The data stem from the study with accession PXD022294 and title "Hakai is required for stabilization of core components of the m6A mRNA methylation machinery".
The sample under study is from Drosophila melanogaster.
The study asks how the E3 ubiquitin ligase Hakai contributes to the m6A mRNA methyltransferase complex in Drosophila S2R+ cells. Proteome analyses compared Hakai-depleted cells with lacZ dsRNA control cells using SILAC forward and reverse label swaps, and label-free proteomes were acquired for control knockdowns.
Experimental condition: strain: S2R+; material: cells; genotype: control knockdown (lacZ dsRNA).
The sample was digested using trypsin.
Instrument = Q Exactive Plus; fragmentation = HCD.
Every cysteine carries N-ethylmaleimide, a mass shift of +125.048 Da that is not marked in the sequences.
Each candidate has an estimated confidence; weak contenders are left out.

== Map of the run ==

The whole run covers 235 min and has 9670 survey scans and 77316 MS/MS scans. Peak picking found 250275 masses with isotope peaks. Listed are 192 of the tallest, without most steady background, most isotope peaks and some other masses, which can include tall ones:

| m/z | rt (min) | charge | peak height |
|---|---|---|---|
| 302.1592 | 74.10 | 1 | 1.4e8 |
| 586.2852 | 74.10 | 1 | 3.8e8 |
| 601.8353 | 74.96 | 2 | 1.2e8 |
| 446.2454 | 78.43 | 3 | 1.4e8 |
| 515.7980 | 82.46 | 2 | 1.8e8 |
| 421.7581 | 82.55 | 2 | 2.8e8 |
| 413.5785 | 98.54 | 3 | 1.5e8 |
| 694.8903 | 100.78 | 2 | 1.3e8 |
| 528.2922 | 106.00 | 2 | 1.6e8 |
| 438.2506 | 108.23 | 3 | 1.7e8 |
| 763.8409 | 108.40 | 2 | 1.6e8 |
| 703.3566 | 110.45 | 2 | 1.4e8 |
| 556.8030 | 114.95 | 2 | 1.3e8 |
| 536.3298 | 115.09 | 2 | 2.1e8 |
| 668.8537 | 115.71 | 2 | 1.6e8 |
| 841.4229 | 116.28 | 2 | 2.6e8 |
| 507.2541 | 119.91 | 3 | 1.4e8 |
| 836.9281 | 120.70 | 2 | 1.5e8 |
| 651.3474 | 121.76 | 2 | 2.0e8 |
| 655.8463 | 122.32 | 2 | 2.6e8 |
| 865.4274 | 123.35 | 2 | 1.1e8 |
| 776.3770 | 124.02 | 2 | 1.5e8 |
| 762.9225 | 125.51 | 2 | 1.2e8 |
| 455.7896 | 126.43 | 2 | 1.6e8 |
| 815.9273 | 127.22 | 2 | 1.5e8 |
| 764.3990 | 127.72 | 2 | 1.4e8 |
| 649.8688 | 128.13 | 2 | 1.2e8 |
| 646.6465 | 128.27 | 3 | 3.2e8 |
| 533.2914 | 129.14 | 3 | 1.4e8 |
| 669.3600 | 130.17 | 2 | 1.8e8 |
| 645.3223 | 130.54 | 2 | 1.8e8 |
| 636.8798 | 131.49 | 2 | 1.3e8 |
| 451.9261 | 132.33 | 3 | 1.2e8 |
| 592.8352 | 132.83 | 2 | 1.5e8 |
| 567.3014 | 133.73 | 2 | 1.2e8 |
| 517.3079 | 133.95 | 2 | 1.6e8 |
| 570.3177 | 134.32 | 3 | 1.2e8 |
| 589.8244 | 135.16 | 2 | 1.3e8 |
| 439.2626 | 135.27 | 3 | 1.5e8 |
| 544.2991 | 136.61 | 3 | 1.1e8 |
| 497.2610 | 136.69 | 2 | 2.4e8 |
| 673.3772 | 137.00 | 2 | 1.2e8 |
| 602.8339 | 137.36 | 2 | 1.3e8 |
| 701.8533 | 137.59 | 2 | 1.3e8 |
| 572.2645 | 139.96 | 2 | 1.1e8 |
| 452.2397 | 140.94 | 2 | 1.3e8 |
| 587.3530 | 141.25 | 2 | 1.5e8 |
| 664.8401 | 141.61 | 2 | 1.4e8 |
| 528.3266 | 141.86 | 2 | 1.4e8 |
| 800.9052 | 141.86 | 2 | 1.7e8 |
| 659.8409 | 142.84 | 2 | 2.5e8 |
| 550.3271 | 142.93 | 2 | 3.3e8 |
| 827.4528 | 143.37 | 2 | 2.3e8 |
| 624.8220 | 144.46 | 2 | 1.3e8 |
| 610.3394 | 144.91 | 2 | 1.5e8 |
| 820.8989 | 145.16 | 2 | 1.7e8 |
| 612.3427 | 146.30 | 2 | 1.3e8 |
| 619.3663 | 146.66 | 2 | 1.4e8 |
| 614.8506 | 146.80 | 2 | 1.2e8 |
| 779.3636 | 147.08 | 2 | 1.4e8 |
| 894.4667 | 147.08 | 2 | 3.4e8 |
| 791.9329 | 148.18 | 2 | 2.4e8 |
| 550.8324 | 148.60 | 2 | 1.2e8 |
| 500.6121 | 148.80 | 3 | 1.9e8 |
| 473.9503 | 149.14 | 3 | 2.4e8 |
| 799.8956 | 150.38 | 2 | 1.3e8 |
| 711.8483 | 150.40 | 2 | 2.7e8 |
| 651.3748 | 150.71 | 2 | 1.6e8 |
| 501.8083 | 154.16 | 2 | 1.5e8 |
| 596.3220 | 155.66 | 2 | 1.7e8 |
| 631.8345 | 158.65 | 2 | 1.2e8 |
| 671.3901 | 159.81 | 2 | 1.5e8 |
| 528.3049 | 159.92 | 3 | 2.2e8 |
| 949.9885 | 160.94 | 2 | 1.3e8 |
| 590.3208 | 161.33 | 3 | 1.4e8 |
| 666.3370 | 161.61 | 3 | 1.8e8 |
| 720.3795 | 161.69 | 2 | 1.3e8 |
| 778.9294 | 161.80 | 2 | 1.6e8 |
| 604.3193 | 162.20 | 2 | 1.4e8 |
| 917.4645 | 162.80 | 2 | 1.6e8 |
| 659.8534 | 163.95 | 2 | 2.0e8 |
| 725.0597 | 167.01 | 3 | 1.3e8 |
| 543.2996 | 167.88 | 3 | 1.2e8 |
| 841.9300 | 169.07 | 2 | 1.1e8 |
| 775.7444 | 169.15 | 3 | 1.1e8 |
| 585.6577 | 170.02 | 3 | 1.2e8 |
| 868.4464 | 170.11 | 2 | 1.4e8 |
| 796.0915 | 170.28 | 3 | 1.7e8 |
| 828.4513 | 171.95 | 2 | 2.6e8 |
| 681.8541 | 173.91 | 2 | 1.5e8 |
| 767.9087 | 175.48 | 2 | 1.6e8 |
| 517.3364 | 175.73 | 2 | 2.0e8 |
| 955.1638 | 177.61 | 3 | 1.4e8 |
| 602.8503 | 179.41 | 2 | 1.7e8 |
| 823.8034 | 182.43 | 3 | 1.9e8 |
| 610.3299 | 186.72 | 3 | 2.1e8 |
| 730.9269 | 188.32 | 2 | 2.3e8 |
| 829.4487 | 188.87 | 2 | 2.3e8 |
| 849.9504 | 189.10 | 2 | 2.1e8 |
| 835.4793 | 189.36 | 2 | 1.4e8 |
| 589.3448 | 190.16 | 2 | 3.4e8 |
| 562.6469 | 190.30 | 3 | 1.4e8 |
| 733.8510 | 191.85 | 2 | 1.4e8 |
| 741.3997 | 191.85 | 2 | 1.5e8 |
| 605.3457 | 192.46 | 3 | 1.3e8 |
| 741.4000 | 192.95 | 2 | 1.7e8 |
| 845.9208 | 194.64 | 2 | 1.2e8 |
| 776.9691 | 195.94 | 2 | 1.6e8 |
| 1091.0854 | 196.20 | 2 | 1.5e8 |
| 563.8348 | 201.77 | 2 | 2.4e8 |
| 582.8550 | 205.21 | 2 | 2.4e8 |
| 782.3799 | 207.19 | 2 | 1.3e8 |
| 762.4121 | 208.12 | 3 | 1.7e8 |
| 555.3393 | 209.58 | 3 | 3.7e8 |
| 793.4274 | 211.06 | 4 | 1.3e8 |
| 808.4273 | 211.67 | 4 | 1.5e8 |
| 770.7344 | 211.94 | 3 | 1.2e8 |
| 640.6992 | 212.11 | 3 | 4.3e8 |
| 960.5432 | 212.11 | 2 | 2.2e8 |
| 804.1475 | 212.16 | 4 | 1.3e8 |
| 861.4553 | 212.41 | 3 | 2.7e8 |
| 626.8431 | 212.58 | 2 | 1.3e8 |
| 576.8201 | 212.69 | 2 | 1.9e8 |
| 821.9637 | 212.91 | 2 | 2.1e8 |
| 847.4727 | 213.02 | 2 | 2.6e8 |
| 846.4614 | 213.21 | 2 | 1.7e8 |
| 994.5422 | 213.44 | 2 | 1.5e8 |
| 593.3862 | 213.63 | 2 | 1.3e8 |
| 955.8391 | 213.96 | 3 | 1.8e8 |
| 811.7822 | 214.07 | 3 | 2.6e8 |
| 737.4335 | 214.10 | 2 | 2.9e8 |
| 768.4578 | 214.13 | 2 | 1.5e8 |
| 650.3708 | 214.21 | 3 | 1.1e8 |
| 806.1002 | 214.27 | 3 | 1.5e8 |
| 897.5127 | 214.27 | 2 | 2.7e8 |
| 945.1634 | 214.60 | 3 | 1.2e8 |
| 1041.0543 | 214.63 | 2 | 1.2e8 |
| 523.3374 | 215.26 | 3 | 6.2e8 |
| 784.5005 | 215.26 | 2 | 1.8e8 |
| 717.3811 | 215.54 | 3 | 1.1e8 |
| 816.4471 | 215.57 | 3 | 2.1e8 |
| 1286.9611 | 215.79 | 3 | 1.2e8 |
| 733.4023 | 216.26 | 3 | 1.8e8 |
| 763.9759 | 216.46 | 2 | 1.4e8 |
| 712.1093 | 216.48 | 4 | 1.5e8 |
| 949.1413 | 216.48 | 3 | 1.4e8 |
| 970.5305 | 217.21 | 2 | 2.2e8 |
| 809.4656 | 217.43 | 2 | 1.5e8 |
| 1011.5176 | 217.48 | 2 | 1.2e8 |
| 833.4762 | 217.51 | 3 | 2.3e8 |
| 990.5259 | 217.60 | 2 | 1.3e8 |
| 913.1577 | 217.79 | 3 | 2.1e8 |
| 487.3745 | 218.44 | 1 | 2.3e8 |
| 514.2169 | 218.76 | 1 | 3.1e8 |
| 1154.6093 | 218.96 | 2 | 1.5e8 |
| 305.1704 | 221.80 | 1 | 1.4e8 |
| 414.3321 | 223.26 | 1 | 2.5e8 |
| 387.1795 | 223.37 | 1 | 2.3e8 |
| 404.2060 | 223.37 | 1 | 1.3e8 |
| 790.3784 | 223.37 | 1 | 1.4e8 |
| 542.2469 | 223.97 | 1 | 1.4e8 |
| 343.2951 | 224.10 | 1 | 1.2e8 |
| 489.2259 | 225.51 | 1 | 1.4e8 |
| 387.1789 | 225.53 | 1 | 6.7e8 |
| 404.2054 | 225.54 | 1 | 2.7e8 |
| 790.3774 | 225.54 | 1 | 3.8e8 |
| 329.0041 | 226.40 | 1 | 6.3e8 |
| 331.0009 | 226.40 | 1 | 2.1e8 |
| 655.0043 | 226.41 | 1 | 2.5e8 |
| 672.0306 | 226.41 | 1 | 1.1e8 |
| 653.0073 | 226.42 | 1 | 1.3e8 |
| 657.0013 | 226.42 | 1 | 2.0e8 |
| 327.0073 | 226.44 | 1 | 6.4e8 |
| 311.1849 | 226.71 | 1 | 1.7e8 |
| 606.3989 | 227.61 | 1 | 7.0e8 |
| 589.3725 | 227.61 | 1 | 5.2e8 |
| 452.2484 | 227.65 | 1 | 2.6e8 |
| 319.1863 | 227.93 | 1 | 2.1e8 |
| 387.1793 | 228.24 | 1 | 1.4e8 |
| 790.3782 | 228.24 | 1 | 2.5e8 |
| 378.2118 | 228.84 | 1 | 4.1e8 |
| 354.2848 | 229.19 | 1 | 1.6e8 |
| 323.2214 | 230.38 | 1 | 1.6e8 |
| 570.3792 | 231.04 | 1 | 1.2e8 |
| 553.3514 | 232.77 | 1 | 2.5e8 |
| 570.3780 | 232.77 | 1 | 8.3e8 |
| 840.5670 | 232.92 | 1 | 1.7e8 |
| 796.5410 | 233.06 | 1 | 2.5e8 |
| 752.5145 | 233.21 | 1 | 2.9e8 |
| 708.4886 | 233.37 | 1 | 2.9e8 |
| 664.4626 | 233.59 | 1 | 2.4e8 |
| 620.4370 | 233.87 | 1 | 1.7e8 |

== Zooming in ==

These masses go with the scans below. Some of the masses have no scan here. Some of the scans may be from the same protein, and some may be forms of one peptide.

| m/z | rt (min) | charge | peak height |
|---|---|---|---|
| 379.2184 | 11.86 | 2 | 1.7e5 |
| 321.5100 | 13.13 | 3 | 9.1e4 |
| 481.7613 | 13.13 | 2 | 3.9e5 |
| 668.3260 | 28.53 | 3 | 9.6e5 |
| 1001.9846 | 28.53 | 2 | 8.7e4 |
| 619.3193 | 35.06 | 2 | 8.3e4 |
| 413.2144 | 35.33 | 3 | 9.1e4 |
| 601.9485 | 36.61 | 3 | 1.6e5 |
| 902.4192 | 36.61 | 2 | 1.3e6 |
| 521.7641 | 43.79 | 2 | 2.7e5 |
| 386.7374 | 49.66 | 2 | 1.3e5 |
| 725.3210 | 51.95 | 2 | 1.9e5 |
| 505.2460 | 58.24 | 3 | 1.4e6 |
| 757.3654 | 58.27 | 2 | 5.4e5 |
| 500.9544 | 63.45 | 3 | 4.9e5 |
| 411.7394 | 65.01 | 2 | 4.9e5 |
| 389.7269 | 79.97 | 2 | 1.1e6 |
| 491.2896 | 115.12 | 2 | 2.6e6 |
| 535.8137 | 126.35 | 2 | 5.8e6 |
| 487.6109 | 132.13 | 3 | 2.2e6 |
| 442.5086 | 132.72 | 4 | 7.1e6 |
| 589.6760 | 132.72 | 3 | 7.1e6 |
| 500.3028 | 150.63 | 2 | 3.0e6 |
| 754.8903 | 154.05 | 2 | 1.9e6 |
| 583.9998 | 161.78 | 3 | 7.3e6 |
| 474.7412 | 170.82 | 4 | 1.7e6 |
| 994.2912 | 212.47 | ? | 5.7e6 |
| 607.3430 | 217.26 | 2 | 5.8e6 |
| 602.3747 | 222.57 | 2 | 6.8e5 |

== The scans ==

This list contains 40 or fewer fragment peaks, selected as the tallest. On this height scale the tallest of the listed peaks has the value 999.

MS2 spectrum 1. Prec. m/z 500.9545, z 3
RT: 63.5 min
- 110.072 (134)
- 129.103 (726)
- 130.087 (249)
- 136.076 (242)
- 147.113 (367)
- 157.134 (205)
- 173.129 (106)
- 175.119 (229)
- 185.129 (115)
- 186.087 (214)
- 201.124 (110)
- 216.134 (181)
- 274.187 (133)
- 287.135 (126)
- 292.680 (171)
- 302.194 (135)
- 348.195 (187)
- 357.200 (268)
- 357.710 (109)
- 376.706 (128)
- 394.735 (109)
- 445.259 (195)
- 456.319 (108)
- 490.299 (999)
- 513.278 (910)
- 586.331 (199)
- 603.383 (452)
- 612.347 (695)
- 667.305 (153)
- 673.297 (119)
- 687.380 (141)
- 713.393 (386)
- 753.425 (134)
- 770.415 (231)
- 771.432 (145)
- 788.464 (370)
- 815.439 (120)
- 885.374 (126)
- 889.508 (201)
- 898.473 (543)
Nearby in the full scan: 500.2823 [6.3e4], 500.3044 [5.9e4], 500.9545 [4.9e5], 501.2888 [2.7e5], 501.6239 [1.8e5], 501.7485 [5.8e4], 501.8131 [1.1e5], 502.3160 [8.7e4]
Annotated peaks:
147.113  y1 +K
490.299  y5
603.383  y6 +L
302.194  y6²⁺
788.464  y8 +GQ
394.735  y8²⁺
889.508  y9 +T
445.259  y9²⁺
513.278  b4
612.347  b5 +V
713.393  b6 +T
357.200  b6²⁺
770.415  b7 +G
898.473  b8 +Q
129.103  y1-H2O
130.087  y1-NH3
357.710  y7-NH3²⁺
771.432  y8-NH3
348.195  b6-H2O²⁺
376.706  b7-H2O²⁺
173.129  int VT-CO
186.087  int GQ
201.124  int VT
216.134  int SK
287.135  int TGQ
Assignment: RLQDVTGQLGASKK 99%

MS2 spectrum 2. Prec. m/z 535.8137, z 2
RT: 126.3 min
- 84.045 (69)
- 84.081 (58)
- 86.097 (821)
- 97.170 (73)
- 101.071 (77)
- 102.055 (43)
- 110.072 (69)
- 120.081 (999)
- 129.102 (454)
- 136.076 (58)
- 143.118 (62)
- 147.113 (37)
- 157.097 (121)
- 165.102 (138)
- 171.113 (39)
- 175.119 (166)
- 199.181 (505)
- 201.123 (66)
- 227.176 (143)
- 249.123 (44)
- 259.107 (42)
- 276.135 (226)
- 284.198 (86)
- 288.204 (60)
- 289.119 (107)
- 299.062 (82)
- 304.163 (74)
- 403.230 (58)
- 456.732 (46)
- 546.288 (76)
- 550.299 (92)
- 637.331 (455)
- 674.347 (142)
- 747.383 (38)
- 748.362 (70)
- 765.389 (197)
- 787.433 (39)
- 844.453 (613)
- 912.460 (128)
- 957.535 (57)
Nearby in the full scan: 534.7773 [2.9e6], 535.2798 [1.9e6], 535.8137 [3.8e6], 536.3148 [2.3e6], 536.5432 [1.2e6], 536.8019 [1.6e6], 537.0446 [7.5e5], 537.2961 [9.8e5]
Annotated peaks:
175.119  y1 +R
288.204  y2 +I
546.288  y4 +EE
674.347  y5 +Q
787.433  y6 +L
844.453  y7 +G
957.535  y8 +L
227.176  b2 +LL
284.198  b3 +G
199.181  a2
143.118  int LG-CO
171.113  int LG
84.045  E-H2O immonium
86.097  L/I immonium
101.071  Q immonium
102.055  E immonium
Assignment: LLGLQEEIR 99%
Looks chimeric with: GVFQSFVER (2+), giving b2 157.097, y2 304.163, y3 403.230, y4 550.299, y5 637.331, b7 765.389, y7 912.460

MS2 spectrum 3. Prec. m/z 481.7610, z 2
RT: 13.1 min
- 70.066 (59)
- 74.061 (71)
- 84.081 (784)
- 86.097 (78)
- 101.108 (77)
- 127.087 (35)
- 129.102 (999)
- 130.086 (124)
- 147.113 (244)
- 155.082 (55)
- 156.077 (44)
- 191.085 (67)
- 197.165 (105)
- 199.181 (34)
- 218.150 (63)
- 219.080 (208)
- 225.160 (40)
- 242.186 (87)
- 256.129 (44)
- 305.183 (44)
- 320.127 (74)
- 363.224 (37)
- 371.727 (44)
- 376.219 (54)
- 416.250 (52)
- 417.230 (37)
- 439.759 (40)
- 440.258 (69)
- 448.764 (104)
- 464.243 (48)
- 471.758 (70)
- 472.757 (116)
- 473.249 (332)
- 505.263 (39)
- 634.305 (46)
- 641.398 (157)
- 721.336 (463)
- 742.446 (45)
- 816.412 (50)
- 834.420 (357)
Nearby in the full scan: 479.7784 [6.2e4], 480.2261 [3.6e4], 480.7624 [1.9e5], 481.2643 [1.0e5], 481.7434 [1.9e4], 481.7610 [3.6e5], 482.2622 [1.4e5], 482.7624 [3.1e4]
Annotated peaks:
147.113  y1 +K
218.150  y2 +A
305.183  y3 +S
376.219  y4 +A
505.263  y5 +E
634.305  y6 +E
721.336  y7 +S
834.420  y8 +L
242.186  b2 +KL
816.412  b8
129.102  y1-H2O
130.086  y1-NH3
225.160  b2-NH3
101.108  a1
472.757  parent-H2O²⁺
473.249  parent-NH3²⁺
84.081  K-NH3 immonium
86.097  L/I immonium
Assignment: KLSEEASAK 99%
Looks chimeric with: M[Oxidation]ATPKPTAK (2+), giving b2 219.080, b3 320.127, y4 416.250, y6 641.398, y7 742.446

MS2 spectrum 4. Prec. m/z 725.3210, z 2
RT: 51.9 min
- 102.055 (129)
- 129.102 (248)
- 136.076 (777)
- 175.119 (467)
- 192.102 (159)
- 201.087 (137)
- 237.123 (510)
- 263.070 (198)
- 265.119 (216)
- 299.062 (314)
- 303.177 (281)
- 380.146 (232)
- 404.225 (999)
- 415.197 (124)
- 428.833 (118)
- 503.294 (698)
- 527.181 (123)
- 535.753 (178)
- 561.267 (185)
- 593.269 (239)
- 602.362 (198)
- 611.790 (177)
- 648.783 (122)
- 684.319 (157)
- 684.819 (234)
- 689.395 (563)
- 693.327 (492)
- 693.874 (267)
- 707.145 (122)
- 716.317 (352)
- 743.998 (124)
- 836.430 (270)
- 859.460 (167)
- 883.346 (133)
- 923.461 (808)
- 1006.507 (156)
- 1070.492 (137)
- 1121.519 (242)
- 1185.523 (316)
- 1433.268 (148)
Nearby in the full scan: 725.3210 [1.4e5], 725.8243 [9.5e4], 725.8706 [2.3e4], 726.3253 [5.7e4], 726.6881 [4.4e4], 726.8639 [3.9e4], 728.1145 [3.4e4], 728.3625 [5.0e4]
Annotated peaks:
175.119  y1 +R
303.177  y2 +Q
404.225  y3 +T
503.294  y4 +V
602.362  y5 +V
689.395  y6 +S
836.430  y7 +M[Oxidation]
923.461  y8 +S
1070.492  y9 +M[Oxidation]
535.753  y9²⁺
1185.523  y10 +D
593.269  y10²⁺
265.119  b2 +YT
380.146  b3 +D
527.181  b4 +M[Oxidation]
859.460  y8-CH4SO
1121.519  y10-CH4SO
561.267  y10-CH4SO²⁺
883.346  b8-CH4SO
237.123  a2
693.327  parent-CH4SO²⁺
716.317  parent-H2O²⁺
263.070  int DM[Oxidation]
136.076  Y immonium
Assignment: YTDM[Oxidation]SM[Oxidation]SVVTQR 99%

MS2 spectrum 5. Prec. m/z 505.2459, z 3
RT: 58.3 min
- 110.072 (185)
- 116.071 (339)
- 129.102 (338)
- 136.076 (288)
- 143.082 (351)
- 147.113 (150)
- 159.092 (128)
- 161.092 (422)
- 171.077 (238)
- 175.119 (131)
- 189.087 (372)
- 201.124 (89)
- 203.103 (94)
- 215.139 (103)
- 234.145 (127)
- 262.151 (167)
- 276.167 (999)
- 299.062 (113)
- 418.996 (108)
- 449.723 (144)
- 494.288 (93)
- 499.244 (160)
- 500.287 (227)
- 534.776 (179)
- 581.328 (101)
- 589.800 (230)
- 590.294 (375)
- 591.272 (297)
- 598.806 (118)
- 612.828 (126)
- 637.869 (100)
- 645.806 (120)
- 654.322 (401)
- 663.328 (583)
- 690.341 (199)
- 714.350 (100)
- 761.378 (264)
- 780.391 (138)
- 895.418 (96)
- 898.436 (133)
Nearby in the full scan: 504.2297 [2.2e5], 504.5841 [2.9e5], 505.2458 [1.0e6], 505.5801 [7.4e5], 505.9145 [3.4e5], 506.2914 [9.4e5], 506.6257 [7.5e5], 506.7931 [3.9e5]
Annotated peaks:
175.119  y1 +R
276.167  y2 +T
591.272  y5 +AED
690.341  y6 +V
761.378  y7 +A
898.436  y8 +H
449.723  y8²⁺
534.776  y10²⁺ +GL
598.806  y11²⁺ +Q
663.328  y12²⁺ +E
189.087  b2 +ST
589.800  y11-H2O²⁺
590.294  y11-NH3²⁺
654.322  y12-H2O²⁺
171.077  b2-H2O
161.092  a2
499.244  parent-H2O³⁺
110.072  H immonium
Assignment: STEQGLHAVAEDTR 99%

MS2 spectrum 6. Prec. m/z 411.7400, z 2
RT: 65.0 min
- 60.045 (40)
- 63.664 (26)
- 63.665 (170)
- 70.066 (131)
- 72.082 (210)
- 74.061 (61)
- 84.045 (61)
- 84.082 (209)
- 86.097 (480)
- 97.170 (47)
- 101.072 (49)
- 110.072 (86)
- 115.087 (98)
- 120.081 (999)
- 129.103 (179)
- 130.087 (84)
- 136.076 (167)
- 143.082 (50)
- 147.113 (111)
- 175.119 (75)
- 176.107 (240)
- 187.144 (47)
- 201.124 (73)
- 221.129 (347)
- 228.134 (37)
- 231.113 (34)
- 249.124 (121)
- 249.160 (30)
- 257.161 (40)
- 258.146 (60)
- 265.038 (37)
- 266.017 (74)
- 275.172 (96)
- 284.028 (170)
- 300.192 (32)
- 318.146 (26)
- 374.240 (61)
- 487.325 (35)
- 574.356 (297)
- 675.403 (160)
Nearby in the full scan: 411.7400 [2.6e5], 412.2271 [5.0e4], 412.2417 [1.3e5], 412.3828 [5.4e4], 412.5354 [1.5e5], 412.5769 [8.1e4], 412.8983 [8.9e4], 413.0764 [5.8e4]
Annotated peaks:
147.113  y1 +K
275.172  y2 +Q
374.240  y3 +V
487.325  y4 +L
574.356  y5 +S
675.403  y6 +T
249.124  b2 +FT
129.103  y1-H2O
130.087  y1-NH3
257.161  y2-H2O
258.146  y2-NH3
231.113  b2-H2O
318.146  b3-H2O
221.129  a2
201.124  int SL
228.134  int VQ
300.192  int SLV
60.045  S immonium
72.082  V immonium
74.061  T immonium
84.045  Q-NH3 immonium
84.082  K-NH3 immonium
86.097  L/I immonium
101.072  Q immonium
120.081  F immonium
Assignment: FTSLVQK 95%

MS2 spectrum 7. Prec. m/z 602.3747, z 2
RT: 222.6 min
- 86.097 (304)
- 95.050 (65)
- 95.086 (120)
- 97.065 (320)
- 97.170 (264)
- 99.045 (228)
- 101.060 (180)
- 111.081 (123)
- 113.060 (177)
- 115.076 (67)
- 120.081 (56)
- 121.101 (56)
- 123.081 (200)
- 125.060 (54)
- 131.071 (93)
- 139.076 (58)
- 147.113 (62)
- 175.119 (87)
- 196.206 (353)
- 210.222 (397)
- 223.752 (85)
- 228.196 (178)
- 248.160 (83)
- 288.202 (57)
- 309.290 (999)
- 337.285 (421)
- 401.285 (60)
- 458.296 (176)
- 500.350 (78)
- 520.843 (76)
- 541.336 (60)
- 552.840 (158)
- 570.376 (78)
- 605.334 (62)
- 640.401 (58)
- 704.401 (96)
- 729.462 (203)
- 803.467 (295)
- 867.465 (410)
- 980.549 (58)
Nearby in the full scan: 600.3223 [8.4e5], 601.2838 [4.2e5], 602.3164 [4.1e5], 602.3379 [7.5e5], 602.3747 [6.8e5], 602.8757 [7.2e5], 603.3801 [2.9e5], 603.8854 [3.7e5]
Annotated peaks:
175.119  y1 +R
288.202  y2 +L
401.285  y3 +L
500.350  y4 +V
704.401  b5
803.467  b6 +V
86.097  L/I immonium
120.081  F immonium
Assignment: MLRFRVLLR 45%

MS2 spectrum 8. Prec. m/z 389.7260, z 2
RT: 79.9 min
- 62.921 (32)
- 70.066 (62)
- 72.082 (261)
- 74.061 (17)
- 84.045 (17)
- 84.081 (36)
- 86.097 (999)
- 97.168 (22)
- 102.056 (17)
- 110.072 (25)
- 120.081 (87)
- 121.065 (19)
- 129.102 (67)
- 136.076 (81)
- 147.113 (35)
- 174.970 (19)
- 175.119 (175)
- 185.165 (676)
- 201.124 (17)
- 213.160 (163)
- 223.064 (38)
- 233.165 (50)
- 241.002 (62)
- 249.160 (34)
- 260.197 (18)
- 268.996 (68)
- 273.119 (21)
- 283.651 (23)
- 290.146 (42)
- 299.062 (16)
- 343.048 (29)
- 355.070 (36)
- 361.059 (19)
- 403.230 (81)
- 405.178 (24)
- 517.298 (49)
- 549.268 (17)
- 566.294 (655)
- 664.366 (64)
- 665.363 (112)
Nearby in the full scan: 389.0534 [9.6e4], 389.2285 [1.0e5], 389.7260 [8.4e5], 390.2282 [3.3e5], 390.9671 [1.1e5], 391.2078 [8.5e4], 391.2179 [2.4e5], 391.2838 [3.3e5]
Annotated peaks: none
Assignment: no peptide assigned

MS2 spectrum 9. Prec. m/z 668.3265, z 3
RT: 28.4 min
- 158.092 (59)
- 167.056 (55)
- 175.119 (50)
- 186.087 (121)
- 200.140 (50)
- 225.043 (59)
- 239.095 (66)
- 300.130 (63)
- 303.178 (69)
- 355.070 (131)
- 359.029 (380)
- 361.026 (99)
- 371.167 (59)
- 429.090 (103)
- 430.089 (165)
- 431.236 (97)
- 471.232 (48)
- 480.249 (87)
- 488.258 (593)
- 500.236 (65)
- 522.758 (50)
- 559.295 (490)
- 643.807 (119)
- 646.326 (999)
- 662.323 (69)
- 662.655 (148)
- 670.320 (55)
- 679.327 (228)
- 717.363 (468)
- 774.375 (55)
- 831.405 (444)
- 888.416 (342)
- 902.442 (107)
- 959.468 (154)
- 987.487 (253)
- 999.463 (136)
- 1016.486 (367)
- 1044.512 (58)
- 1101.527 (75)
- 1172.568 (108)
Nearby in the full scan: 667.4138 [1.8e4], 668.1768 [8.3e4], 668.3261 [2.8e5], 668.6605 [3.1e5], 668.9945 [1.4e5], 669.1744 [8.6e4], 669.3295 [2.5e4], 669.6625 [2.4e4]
Annotated peaks:
175.119  y1 +R
303.178  y3 +GA
431.236  y5 +GA
488.258  y6 +G
559.295  y7 +A
902.442  y11
959.468  y12 +G
1016.486  y13 +G
200.140  b2 +AK
774.375  b10
888.416  b12 +GG
987.487  b13 +V
1044.512  b14 +G
522.758  b14²⁺
1101.527  b15 +G
1172.568  b16 +A
643.807  b17²⁺ +N
679.327  b18²⁺ +A
158.092  y1-NH3
471.232  y6-NH3
999.463  y13-NH3
670.320  b18-H2O²⁺
662.323  parent-H2O³⁺
662.655  parent-NH3³⁺
186.087  int AN
300.130  int GGAN
Assignment: AKGSSSAGAGGGVGGANASAGGAGAR 99%

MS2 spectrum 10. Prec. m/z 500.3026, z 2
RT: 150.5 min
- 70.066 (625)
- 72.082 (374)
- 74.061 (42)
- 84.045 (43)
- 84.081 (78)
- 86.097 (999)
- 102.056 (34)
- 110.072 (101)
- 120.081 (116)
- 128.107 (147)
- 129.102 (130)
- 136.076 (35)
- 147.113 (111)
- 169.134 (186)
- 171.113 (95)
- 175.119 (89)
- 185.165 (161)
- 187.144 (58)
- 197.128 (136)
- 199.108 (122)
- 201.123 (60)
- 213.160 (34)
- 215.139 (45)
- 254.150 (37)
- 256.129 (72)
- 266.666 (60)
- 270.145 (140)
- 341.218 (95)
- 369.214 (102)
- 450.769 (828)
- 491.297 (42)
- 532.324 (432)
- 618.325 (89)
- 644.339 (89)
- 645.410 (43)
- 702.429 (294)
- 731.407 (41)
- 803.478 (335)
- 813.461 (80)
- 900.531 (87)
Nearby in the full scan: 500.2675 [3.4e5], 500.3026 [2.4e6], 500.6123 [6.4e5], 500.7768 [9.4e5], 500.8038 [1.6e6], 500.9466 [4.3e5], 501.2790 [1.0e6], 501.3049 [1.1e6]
Annotated peaks:
175.119  y1 +R
532.324  y4 +PFI
266.666  y4²⁺
645.410  y5 +L
702.429  y6 +G
803.478  y7 +T
900.531  y8 +P
450.769  y8²⁺
197.128  b2 +VP
169.134  a2
491.297  parent-H2O²⁺
171.113  int GL
199.108  int PT
256.129  int PTG
369.214  int PTGL
70.066  P immonium
72.082  V immonium
74.061  T immonium
86.097  L/I immonium
120.081  F immonium
Assignment: VPTGLPFIR 99%

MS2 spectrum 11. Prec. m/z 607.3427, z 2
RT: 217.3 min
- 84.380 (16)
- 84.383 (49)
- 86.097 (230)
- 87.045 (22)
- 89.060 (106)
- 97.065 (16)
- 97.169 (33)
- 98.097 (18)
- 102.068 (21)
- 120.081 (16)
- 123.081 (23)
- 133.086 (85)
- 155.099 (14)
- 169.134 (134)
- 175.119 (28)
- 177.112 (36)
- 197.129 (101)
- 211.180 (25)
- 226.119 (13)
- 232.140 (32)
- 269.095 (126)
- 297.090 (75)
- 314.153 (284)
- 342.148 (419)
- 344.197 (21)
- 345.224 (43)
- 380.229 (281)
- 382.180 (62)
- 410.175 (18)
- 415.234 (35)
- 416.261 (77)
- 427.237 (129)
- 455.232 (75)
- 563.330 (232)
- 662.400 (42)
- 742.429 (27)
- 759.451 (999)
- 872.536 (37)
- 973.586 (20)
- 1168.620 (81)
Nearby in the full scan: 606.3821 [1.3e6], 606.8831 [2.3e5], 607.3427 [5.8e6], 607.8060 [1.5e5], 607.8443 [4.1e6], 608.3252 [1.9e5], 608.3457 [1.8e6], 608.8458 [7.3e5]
Annotated peaks:
175.119  y1 +R
232.140  y2 +G
345.224  y3 +L
416.261  y4 +A
563.330  y5 +F
662.400  y6 +V
759.451  y7 +P
380.229  y7²⁺
872.536  y8 +I
342.148  b2 +CL
455.232  b3 +I
742.429  y7-NH3
314.153  a2
427.237  a3
169.134  int PV-CO
197.129  int PV
344.197  int PVF
415.234  int PVFA
86.097  L/I immonium
120.081  F immonium
Assignment: CLIPVFALGR 99%

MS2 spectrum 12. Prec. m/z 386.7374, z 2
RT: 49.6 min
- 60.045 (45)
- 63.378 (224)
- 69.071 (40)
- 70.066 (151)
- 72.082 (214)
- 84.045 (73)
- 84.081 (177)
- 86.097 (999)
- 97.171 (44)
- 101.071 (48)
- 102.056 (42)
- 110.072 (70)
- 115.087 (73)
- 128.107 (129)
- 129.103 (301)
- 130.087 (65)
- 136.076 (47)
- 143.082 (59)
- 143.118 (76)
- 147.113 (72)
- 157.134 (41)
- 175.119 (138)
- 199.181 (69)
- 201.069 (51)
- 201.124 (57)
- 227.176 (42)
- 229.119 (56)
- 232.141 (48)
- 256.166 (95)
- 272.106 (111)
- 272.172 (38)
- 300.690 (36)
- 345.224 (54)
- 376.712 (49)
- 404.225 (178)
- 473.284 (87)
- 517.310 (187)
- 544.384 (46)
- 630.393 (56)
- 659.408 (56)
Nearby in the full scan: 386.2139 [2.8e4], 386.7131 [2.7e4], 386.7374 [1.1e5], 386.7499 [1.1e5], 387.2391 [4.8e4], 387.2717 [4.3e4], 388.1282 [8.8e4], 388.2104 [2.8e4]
Annotated peaks:
175.119  y1 +R
232.141  y2 +G
404.225  y4 +TA
517.310  y5 +I
630.393  y6 +I
143.082  b2 +AA
256.166  b3 +I
115.087  a2
199.181  int II-CO
227.176  int II
86.097  L/I immonium
Assignment: AAIITAGR 99%

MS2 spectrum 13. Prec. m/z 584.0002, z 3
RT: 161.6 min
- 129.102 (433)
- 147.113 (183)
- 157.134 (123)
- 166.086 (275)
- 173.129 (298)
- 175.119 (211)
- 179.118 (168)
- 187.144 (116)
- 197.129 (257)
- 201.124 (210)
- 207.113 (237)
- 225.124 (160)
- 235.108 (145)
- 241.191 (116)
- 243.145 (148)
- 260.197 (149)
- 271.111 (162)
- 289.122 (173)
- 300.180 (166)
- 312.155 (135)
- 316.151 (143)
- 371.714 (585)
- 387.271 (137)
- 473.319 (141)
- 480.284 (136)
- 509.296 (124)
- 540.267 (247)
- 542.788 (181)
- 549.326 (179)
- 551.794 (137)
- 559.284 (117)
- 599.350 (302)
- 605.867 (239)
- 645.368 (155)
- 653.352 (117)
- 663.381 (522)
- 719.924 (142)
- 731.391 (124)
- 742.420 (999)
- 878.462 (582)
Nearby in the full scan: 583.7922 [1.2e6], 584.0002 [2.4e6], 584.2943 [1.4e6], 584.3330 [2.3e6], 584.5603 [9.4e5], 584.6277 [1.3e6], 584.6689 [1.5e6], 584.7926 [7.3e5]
Annotated peaks:
175.119  y1 +R
473.319  y4 +KLG
645.368  y6 +GD
742.420  y7 +P
371.714  y7²⁺
549.326  y10²⁺ +NKL
605.867  y11²⁺ +I
663.381  y12²⁺ +D
719.924  y13²⁺ +L
480.284  y13³⁺
509.296  y14³⁺ +S
225.124  b2 +[Gln->pyro-Glu]-QL
312.155  b3 +S
540.267  b5 +LD
653.352  b6 +I
207.113  b2-H2O
878.462  b8-NH3
197.129  a2
173.129  int LS-CO
201.124  int LS
243.145  int NK
316.151  int SLD
Assignment: [Gln->pyro-Glu]-QLSLDINKLPGDKLGR 99%

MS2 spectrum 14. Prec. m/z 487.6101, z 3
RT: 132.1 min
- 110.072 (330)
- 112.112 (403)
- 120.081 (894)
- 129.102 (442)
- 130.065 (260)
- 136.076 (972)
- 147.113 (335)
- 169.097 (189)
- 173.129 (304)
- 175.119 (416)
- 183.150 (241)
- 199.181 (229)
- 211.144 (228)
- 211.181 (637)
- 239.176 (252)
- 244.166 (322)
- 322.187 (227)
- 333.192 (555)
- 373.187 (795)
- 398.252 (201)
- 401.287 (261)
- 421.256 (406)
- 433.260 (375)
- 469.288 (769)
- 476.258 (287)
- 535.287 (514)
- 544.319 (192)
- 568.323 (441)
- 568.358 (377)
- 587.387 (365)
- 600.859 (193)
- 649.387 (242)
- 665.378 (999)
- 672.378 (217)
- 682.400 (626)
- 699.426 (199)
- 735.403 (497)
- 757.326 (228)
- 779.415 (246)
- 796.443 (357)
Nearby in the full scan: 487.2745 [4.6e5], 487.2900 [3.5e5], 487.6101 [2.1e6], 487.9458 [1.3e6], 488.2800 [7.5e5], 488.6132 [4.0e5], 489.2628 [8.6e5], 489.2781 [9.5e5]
Annotated peaks:
175.119  y1 +R
322.187  y2 +F
421.256  y3 +V
568.323  y4 +F
665.378  y5 +P
333.192  y5²⁺
779.415  y6 +N
398.252  b3 +RQI
469.288  b4 +A
568.358  b5 +V
682.400  b6 +N
796.443  b7 +N
120.081  F immonium
Assignment: RQIAVNNPFVFR 99%

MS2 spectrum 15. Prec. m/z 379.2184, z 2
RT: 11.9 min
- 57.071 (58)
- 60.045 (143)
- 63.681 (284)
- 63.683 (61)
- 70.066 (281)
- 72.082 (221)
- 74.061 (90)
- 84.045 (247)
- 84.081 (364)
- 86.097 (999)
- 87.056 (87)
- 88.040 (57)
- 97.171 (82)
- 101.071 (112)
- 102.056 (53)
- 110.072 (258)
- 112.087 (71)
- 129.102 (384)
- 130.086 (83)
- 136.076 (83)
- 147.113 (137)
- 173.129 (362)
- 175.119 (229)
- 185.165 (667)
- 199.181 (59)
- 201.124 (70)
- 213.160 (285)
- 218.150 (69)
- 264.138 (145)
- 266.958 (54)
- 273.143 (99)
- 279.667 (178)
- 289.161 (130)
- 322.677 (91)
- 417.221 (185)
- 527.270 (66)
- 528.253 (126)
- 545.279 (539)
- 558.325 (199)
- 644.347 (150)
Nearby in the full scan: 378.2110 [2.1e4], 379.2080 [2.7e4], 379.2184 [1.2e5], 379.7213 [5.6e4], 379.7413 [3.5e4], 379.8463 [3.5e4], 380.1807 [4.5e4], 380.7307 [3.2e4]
Annotated peaks:
175.119  y1 +R
289.161  y3 +GG
417.221  y4 +Q
545.279  y5 +Q
273.143  y5²⁺
644.347  y6 +V
322.677  y6²⁺
213.160  b2 +IV
528.253  y5-NH3
185.165  a2
72.082  V immonium
84.045  Q-NH3 immonium
86.097  L/I immonium
101.071  Q immonium
112.087  R-NH3 immonium
Assignment: IVQQGGR 99%

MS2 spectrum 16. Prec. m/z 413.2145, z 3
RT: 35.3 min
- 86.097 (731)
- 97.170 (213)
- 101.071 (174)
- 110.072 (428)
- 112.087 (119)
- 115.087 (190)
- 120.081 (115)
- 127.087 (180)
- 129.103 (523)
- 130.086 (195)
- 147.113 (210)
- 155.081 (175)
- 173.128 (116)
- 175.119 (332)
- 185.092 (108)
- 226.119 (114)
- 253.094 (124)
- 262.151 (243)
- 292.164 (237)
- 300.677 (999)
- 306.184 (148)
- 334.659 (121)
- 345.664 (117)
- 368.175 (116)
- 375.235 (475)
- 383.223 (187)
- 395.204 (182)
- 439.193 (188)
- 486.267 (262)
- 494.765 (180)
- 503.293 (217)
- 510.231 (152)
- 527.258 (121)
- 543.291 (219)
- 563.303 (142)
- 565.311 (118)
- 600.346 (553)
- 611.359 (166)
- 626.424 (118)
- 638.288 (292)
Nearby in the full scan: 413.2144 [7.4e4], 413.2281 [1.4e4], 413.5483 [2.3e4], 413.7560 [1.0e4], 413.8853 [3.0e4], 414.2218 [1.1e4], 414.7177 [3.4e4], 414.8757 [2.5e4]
Annotated peaks:
175.119  y1 +R
262.151  y2 +S
375.235  y3 +I
503.293  y4 +Q
600.346  y5 +P
300.677  y5²⁺
439.193  b4
510.231  b5 +A
638.288  b6 +Q
368.175  b7²⁺ +P
486.267  y4-NH3
292.164  y5-NH3²⁺
226.119  int QP
253.094  int HD
86.097  L/I immonium
101.071  Q immonium
110.072  H immonium
112.087  R-NH3 immonium
Assignment: SVHDAQPQISR 99%

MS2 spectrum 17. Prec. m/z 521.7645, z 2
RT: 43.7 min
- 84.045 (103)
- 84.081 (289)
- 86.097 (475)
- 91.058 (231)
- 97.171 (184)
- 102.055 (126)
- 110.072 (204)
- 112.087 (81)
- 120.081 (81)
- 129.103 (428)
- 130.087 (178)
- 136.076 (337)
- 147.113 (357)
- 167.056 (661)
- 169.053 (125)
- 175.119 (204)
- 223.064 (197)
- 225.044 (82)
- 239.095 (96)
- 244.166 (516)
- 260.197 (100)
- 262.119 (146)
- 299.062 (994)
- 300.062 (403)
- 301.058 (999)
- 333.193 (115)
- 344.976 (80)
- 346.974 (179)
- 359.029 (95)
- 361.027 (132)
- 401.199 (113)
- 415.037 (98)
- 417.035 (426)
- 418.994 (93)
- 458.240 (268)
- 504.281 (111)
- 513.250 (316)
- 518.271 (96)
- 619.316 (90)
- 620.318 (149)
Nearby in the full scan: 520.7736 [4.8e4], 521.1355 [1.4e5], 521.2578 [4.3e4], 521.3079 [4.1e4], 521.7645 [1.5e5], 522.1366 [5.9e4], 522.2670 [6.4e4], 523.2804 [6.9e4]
Annotated peaks: none
Assignment: none found

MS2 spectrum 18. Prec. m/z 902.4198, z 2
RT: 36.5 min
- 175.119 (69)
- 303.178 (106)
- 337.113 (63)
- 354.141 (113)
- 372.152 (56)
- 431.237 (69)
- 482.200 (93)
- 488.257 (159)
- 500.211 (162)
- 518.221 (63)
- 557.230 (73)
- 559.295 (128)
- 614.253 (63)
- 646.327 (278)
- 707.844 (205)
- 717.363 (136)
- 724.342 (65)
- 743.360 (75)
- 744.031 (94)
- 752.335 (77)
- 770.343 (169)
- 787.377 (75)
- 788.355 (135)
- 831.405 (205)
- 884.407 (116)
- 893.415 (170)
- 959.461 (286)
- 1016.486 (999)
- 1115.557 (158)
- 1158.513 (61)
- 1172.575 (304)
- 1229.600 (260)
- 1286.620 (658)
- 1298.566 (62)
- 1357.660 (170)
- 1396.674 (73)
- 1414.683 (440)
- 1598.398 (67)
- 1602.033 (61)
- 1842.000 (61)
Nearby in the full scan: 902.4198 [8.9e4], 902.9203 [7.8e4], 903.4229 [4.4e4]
Relative to scan 9, the neutral mass is about 199.13 Da lighter. The peaks in common include scan 9's y1, y3, y5, y6, y7, y12 and y13. Moved by the same mass: that scan's b13 to 788.355 (b11 here).
Annotated peaks:
175.119  y1 +R
303.178  y3 +GA
431.237  y5 +GA
488.257  y6 +G
559.295  y7 +A
646.327  y8 +S
717.363  y9 +A
831.405  y10 +N
959.461  y12 +GA
1016.486  y13 +G
1115.557  y14 +V
1172.575  y15 +G
1229.600  y16 +G
1286.620  y17 +G
1357.660  y18 +A
1414.683  y19 +G
707.844  y19²⁺
743.360  y20²⁺ +A
518.221  b7
788.355  b11
1158.513  b16
1396.674  y19-H2O
372.152  b5-H2O
500.211  b7-H2O
557.230  b8-H2O
614.253  b9-H2O
770.343  b11-H2O
1298.566  b18-H2O
893.415  parent-H2O²⁺
Assignment: GSSSAGAGGGVGGANASAGGAGAR 99%

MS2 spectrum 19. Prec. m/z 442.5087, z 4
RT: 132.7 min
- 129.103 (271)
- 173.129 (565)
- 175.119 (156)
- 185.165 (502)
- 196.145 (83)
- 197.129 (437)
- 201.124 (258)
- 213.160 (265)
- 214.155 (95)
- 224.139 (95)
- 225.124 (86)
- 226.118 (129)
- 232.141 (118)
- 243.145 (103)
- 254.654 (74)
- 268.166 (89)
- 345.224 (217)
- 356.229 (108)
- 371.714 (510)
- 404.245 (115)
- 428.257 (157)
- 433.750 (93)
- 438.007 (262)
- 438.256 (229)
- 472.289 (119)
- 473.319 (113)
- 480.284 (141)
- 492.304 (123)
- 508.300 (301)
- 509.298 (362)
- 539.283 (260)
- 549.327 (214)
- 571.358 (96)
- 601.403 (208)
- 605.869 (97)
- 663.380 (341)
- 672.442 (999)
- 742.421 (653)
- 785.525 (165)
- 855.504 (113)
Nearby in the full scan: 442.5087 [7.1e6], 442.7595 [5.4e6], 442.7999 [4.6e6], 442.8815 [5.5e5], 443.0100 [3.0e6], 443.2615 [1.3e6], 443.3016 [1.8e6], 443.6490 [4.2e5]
Compared with scan 13, the neutral mass is about 17.03 Da heavier. The peaks in common include scan 13's y4, y7, y7²⁺, y10²⁺, y11²⁺, y12²⁺, y13³⁺ and y14³⁺.
Annotated peaks:
175.119  y1 +R
232.141  y2 +G
345.224  y3 +L
473.319  y4 +K
742.421  y7 +PGD
371.714  y7²⁺
855.504  y8 +L
428.257  y8²⁺
492.304  y9²⁺ +K
549.327  y10²⁺ +N
605.869  y11²⁺ +I
404.245  y11³⁺
663.380  y12²⁺ +D
480.284  y13³⁺ +L
509.298  y14³⁺ +S
224.139  b2-H2O
225.124  b2-NH3
539.283  b5-H2O
214.155  a2
438.007  parent-H2O⁴⁺
438.256  parent-NH3⁴⁺
173.129  int LS-CO
201.124  int LS
243.145  int NK
268.166  int LPG
356.229  int INK
Assignment: QLSLDINKLPGDKLGR 99%

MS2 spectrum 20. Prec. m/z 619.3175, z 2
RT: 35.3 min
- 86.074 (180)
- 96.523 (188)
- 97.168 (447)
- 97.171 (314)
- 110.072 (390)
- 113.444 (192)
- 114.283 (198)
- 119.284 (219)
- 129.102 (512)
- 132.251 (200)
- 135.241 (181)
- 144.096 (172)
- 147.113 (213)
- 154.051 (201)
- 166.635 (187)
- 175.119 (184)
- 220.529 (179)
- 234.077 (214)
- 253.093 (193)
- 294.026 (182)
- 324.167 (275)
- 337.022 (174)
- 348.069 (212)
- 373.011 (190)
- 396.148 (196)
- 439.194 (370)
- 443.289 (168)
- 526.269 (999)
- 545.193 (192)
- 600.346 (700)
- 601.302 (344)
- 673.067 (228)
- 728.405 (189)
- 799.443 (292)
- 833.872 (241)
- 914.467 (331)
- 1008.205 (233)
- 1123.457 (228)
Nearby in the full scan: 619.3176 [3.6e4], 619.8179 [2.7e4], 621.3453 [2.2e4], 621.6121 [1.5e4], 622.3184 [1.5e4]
Same neutral mass as scan 16, at another charge and at about the same time. The peaks in common include scan 16's b4, y1 and y5.
Annotated peaks:
175.119  y1 +R
600.346  y5
728.405  y6 +Q
799.443  y7 +A
914.467  y8 +D
526.269  y9²⁺ +H
324.167  b3 +SVH
439.194  b4 +D
110.072  H immonium
Assignment: SVHDAQPQISR 99%

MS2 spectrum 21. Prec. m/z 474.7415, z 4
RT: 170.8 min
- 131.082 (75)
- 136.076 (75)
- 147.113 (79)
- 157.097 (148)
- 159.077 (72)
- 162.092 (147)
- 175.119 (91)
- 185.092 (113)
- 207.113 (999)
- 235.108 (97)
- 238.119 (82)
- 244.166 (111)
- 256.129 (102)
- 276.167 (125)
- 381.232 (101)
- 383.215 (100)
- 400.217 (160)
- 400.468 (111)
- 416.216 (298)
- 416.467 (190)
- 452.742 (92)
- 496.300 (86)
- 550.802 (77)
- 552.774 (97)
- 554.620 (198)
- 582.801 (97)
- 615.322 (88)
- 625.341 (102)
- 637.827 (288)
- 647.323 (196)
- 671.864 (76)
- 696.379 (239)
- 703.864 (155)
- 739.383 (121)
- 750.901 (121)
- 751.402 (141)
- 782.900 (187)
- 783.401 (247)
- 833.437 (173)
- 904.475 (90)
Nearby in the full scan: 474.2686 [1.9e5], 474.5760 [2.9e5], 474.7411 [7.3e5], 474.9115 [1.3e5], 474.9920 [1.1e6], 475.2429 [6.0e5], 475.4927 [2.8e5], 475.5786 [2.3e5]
Annotated peaks:
175.119  y1 +R
383.215  y3 +HA
496.300  y4 +I
625.341  y5 +E
696.379  y6 +A
833.437  y7 +H
904.475  y8 +A
452.742  y8²⁺
582.801  y10²⁺ +M[Oxidation]L
647.323  y11²⁺ +E
703.864  y12²⁺ +L
739.383  y13²⁺ +A
782.900  y14²⁺ +S
554.620  y15³⁺ +P
416.216  y15⁴⁺
235.108  b2 +SF
550.802  y10-CH4SO²⁺
615.322  y11-CH4SO²⁺
671.864  y12-CH4SO²⁺
750.901  y14-CH4SO²⁺
207.113  a2
131.082  int SA-CO
157.097  int PS-CO
159.077  int SA
185.092  int PS
238.119  int PSA-H2O
256.129  int PSA
416.467  y15⁴⁺ isotope
751.402  y14-CH4SO²⁺ isotope
783.401  y14²⁺ isotope
Assignment: SFPSALEM[Oxidation]LAHAEIHAR 99%

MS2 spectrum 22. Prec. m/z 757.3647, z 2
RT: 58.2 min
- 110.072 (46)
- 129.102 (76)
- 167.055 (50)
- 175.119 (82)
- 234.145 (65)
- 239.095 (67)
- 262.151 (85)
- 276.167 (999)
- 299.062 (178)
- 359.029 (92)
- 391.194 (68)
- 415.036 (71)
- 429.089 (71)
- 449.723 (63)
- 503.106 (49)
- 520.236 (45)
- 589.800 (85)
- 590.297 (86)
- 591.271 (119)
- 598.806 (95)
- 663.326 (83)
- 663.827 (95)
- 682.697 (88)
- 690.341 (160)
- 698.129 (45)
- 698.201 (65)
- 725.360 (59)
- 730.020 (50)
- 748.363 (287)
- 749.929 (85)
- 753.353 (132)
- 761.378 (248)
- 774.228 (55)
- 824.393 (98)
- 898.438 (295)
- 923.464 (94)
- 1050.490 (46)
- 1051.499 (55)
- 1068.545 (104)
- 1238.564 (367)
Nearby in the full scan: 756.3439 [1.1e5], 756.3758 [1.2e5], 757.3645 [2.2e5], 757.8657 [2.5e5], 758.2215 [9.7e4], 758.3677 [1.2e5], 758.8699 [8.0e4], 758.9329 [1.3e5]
The same neutral mass as scan 5, in a different charge state and at about the same time. The peaks in common include that scan's y2, y5, y6, y7, y8, y8²⁺, y11²⁺ and y12²⁺.
Annotated peaks:
175.119  y1 +R
276.167  y2 +T
391.194  y3 +D
520.236  y4 +E
591.271  y5 +A
690.341  y6 +V
761.378  y7 +A
898.438  y8 +H
449.723  y8²⁺
1068.545  y10 +GL
598.806  y11²⁺ +Q
663.326  y12²⁺ +E
753.353  b7
824.393  b8 +A
923.464  b9 +V
1238.564  b12 +AED
589.800  y11-H2O²⁺
590.297  y11-NH3²⁺
725.360  a7
748.363  parent-H2O²⁺
110.072  H immonium
663.827  y12²⁺ isotope
Assignment: STEQGLHAVAEDTR 99%

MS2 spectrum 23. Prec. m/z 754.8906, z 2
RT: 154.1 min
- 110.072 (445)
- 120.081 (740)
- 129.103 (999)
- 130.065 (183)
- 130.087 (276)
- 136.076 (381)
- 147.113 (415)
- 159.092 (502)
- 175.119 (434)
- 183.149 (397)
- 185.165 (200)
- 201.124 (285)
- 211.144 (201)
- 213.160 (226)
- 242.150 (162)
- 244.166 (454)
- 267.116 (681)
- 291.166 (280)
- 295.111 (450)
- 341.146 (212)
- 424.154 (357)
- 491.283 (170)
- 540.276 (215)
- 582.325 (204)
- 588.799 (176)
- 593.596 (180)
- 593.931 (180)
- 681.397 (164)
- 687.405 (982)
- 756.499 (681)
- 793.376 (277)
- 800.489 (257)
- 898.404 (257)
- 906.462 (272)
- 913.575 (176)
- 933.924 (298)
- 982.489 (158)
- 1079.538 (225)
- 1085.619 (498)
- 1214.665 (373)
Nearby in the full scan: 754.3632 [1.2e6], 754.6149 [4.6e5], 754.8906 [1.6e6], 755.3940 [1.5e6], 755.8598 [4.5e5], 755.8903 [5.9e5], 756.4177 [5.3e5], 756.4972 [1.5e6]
Annotated peaks:
147.113  y1 +K
291.166  y3 +SG
491.283  y5 +TV
687.405  y7 +PV
800.489  y8 +L
913.575  y9 +L
1085.619  y11 +GD
1214.665  y12 +E
295.111  b2 +M[Oxidation]F
424.154  b3 +E
129.103  y1-H2O
130.087  y1-NH3
267.116  a2
183.149  int LP-CO
201.124  int VT
211.144  int LP
120.081  F immonium
Assignment: M[Oxidation]FEGDLLPVTVSGK 90%

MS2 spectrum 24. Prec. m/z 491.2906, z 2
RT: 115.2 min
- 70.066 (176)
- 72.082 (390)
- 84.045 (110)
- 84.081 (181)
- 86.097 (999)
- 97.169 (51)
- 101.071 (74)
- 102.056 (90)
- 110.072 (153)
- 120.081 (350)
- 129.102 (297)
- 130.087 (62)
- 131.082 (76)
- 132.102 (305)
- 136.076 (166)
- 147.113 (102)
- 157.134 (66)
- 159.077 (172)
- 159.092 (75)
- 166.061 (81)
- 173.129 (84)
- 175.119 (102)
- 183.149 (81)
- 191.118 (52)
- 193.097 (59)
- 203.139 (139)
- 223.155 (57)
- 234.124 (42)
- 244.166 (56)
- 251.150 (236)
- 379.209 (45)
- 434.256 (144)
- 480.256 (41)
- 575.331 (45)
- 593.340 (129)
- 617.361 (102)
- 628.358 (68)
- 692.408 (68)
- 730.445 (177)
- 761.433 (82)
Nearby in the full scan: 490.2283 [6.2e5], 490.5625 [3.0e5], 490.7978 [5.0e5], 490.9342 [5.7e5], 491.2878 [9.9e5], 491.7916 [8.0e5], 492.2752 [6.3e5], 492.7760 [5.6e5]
Annotated peaks:
132.102  y1 +L
203.139  y2 +A
251.150  b2 +LH
379.209  b3 +Q
480.256  b4 +T
593.340  b5 +L
692.408  b6 +V
575.331  b5-H2O
761.433  b7-H2O
223.155  a2
131.082  int SA-CO
159.077  int SA
72.082  V immonium
84.045  Q-NH3 immonium
86.097  L/I immonium
101.071  Q immonium
110.072  H immonium
Assignment: LHQTLVSAL 99%

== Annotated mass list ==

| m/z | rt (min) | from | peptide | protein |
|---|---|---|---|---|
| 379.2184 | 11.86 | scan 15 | IVQQGGR | Cpsf73 |
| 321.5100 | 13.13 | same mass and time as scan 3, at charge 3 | KLSEEASAK | fs(1)h |
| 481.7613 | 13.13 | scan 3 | KLSEEASAK | fs(1)h |
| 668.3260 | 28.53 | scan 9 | AKGSSSAGAGGGVGGANASAGGAGAR | fs(1)h |
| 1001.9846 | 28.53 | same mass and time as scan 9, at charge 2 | AKGSSSAGAGGGVGGANASAGGAGAR | fs(1)h |
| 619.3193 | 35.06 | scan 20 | SVHDAQPQISR | fs(1)h |
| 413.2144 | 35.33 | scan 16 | SVHDAQPQISR | fs(1)h |
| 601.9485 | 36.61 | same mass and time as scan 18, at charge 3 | GSSSAGAGGGVGGANASAGGAGAR | fs(1)h |
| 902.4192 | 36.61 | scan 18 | GSSSAGAGGGVGGANASAGGAGAR | fs(1)h |
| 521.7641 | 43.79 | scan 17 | unknown | - |
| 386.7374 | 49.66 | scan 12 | AAIITAGR | Icmt |
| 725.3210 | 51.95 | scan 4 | YTDM[Oxidation]SM[Oxidation]SVVTQR | Cpsf73 |
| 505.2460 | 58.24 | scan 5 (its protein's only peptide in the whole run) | STEQGLHAVAEDTR | aph-1 (rests on one peptide) |
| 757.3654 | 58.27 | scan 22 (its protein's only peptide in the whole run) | STEQGLHAVAEDTR | aph-1 (rests on one peptide) |
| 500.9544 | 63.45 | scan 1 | RLQDVTGQLGASKK | fs(1)h |
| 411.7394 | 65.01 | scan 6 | FTSLVQK | Cpsf73 |
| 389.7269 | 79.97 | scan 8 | unknown | - |
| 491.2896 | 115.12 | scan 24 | LHQTLVSAL | Cpsf73 |
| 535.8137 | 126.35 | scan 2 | LLGLQEEIR | fs(1)h |
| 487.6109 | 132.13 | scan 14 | RQIAVNNPFVFR | Cpsf73 |
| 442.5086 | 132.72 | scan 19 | QLSLDINKLPGDKLGR | fs(1)h |
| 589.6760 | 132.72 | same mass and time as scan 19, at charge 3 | QLSLDINKLPGDKLGR | fs(1)h |
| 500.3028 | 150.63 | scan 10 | VPTGLPFIR | Icmt |
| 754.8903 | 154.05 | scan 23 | M[Oxidation]FEGDLLPVTVSGK | Cpsf73 |
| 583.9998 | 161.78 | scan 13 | [Gln->pyro-Glu]-QLSLDINKLPGDKLGR | fs(1)h |
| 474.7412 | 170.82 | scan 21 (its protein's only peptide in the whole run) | SFPSALEM[Oxidation]LAHAEIHAR | LD24322p (Q29R10) (rests on one peptide) |
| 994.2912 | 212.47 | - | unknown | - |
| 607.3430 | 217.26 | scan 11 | CLIPVFALGR | Cpsf73 |
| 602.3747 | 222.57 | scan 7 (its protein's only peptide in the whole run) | MLRFRVLLR (only a guess) | Palmitoyltransferase (Q9VBM4), if the peptide is right (rests on one peptide) |

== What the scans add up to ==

- Scans 1, 2, 3, 9, 13, 16, 18, 19 and 20: 7 peptides of Homeotic protein female sterile (fs(1)h, P13709). These scans cover residues 664-681, 903-928, 959-974, 1044-1057 and 1963-1973 of its 2038 residues.
- Scans 4, 6, 11, 14, 15, 23 and 24: 7 peptides of Cleavage and polyadenylation specificity factor 73 (Cpsf73, Q9VE51). These scans cover residues 228-251, 301-312, 509-520, 633-646 and 676-684 of its 684 residues.
- Scans 10 and 12: 2 peptides of Protein-S-isoprenylcysteine O-methyltransferase (Icmt, Q9VU37). These scans cover residues 192-199 and 286-294 of its 299 residues.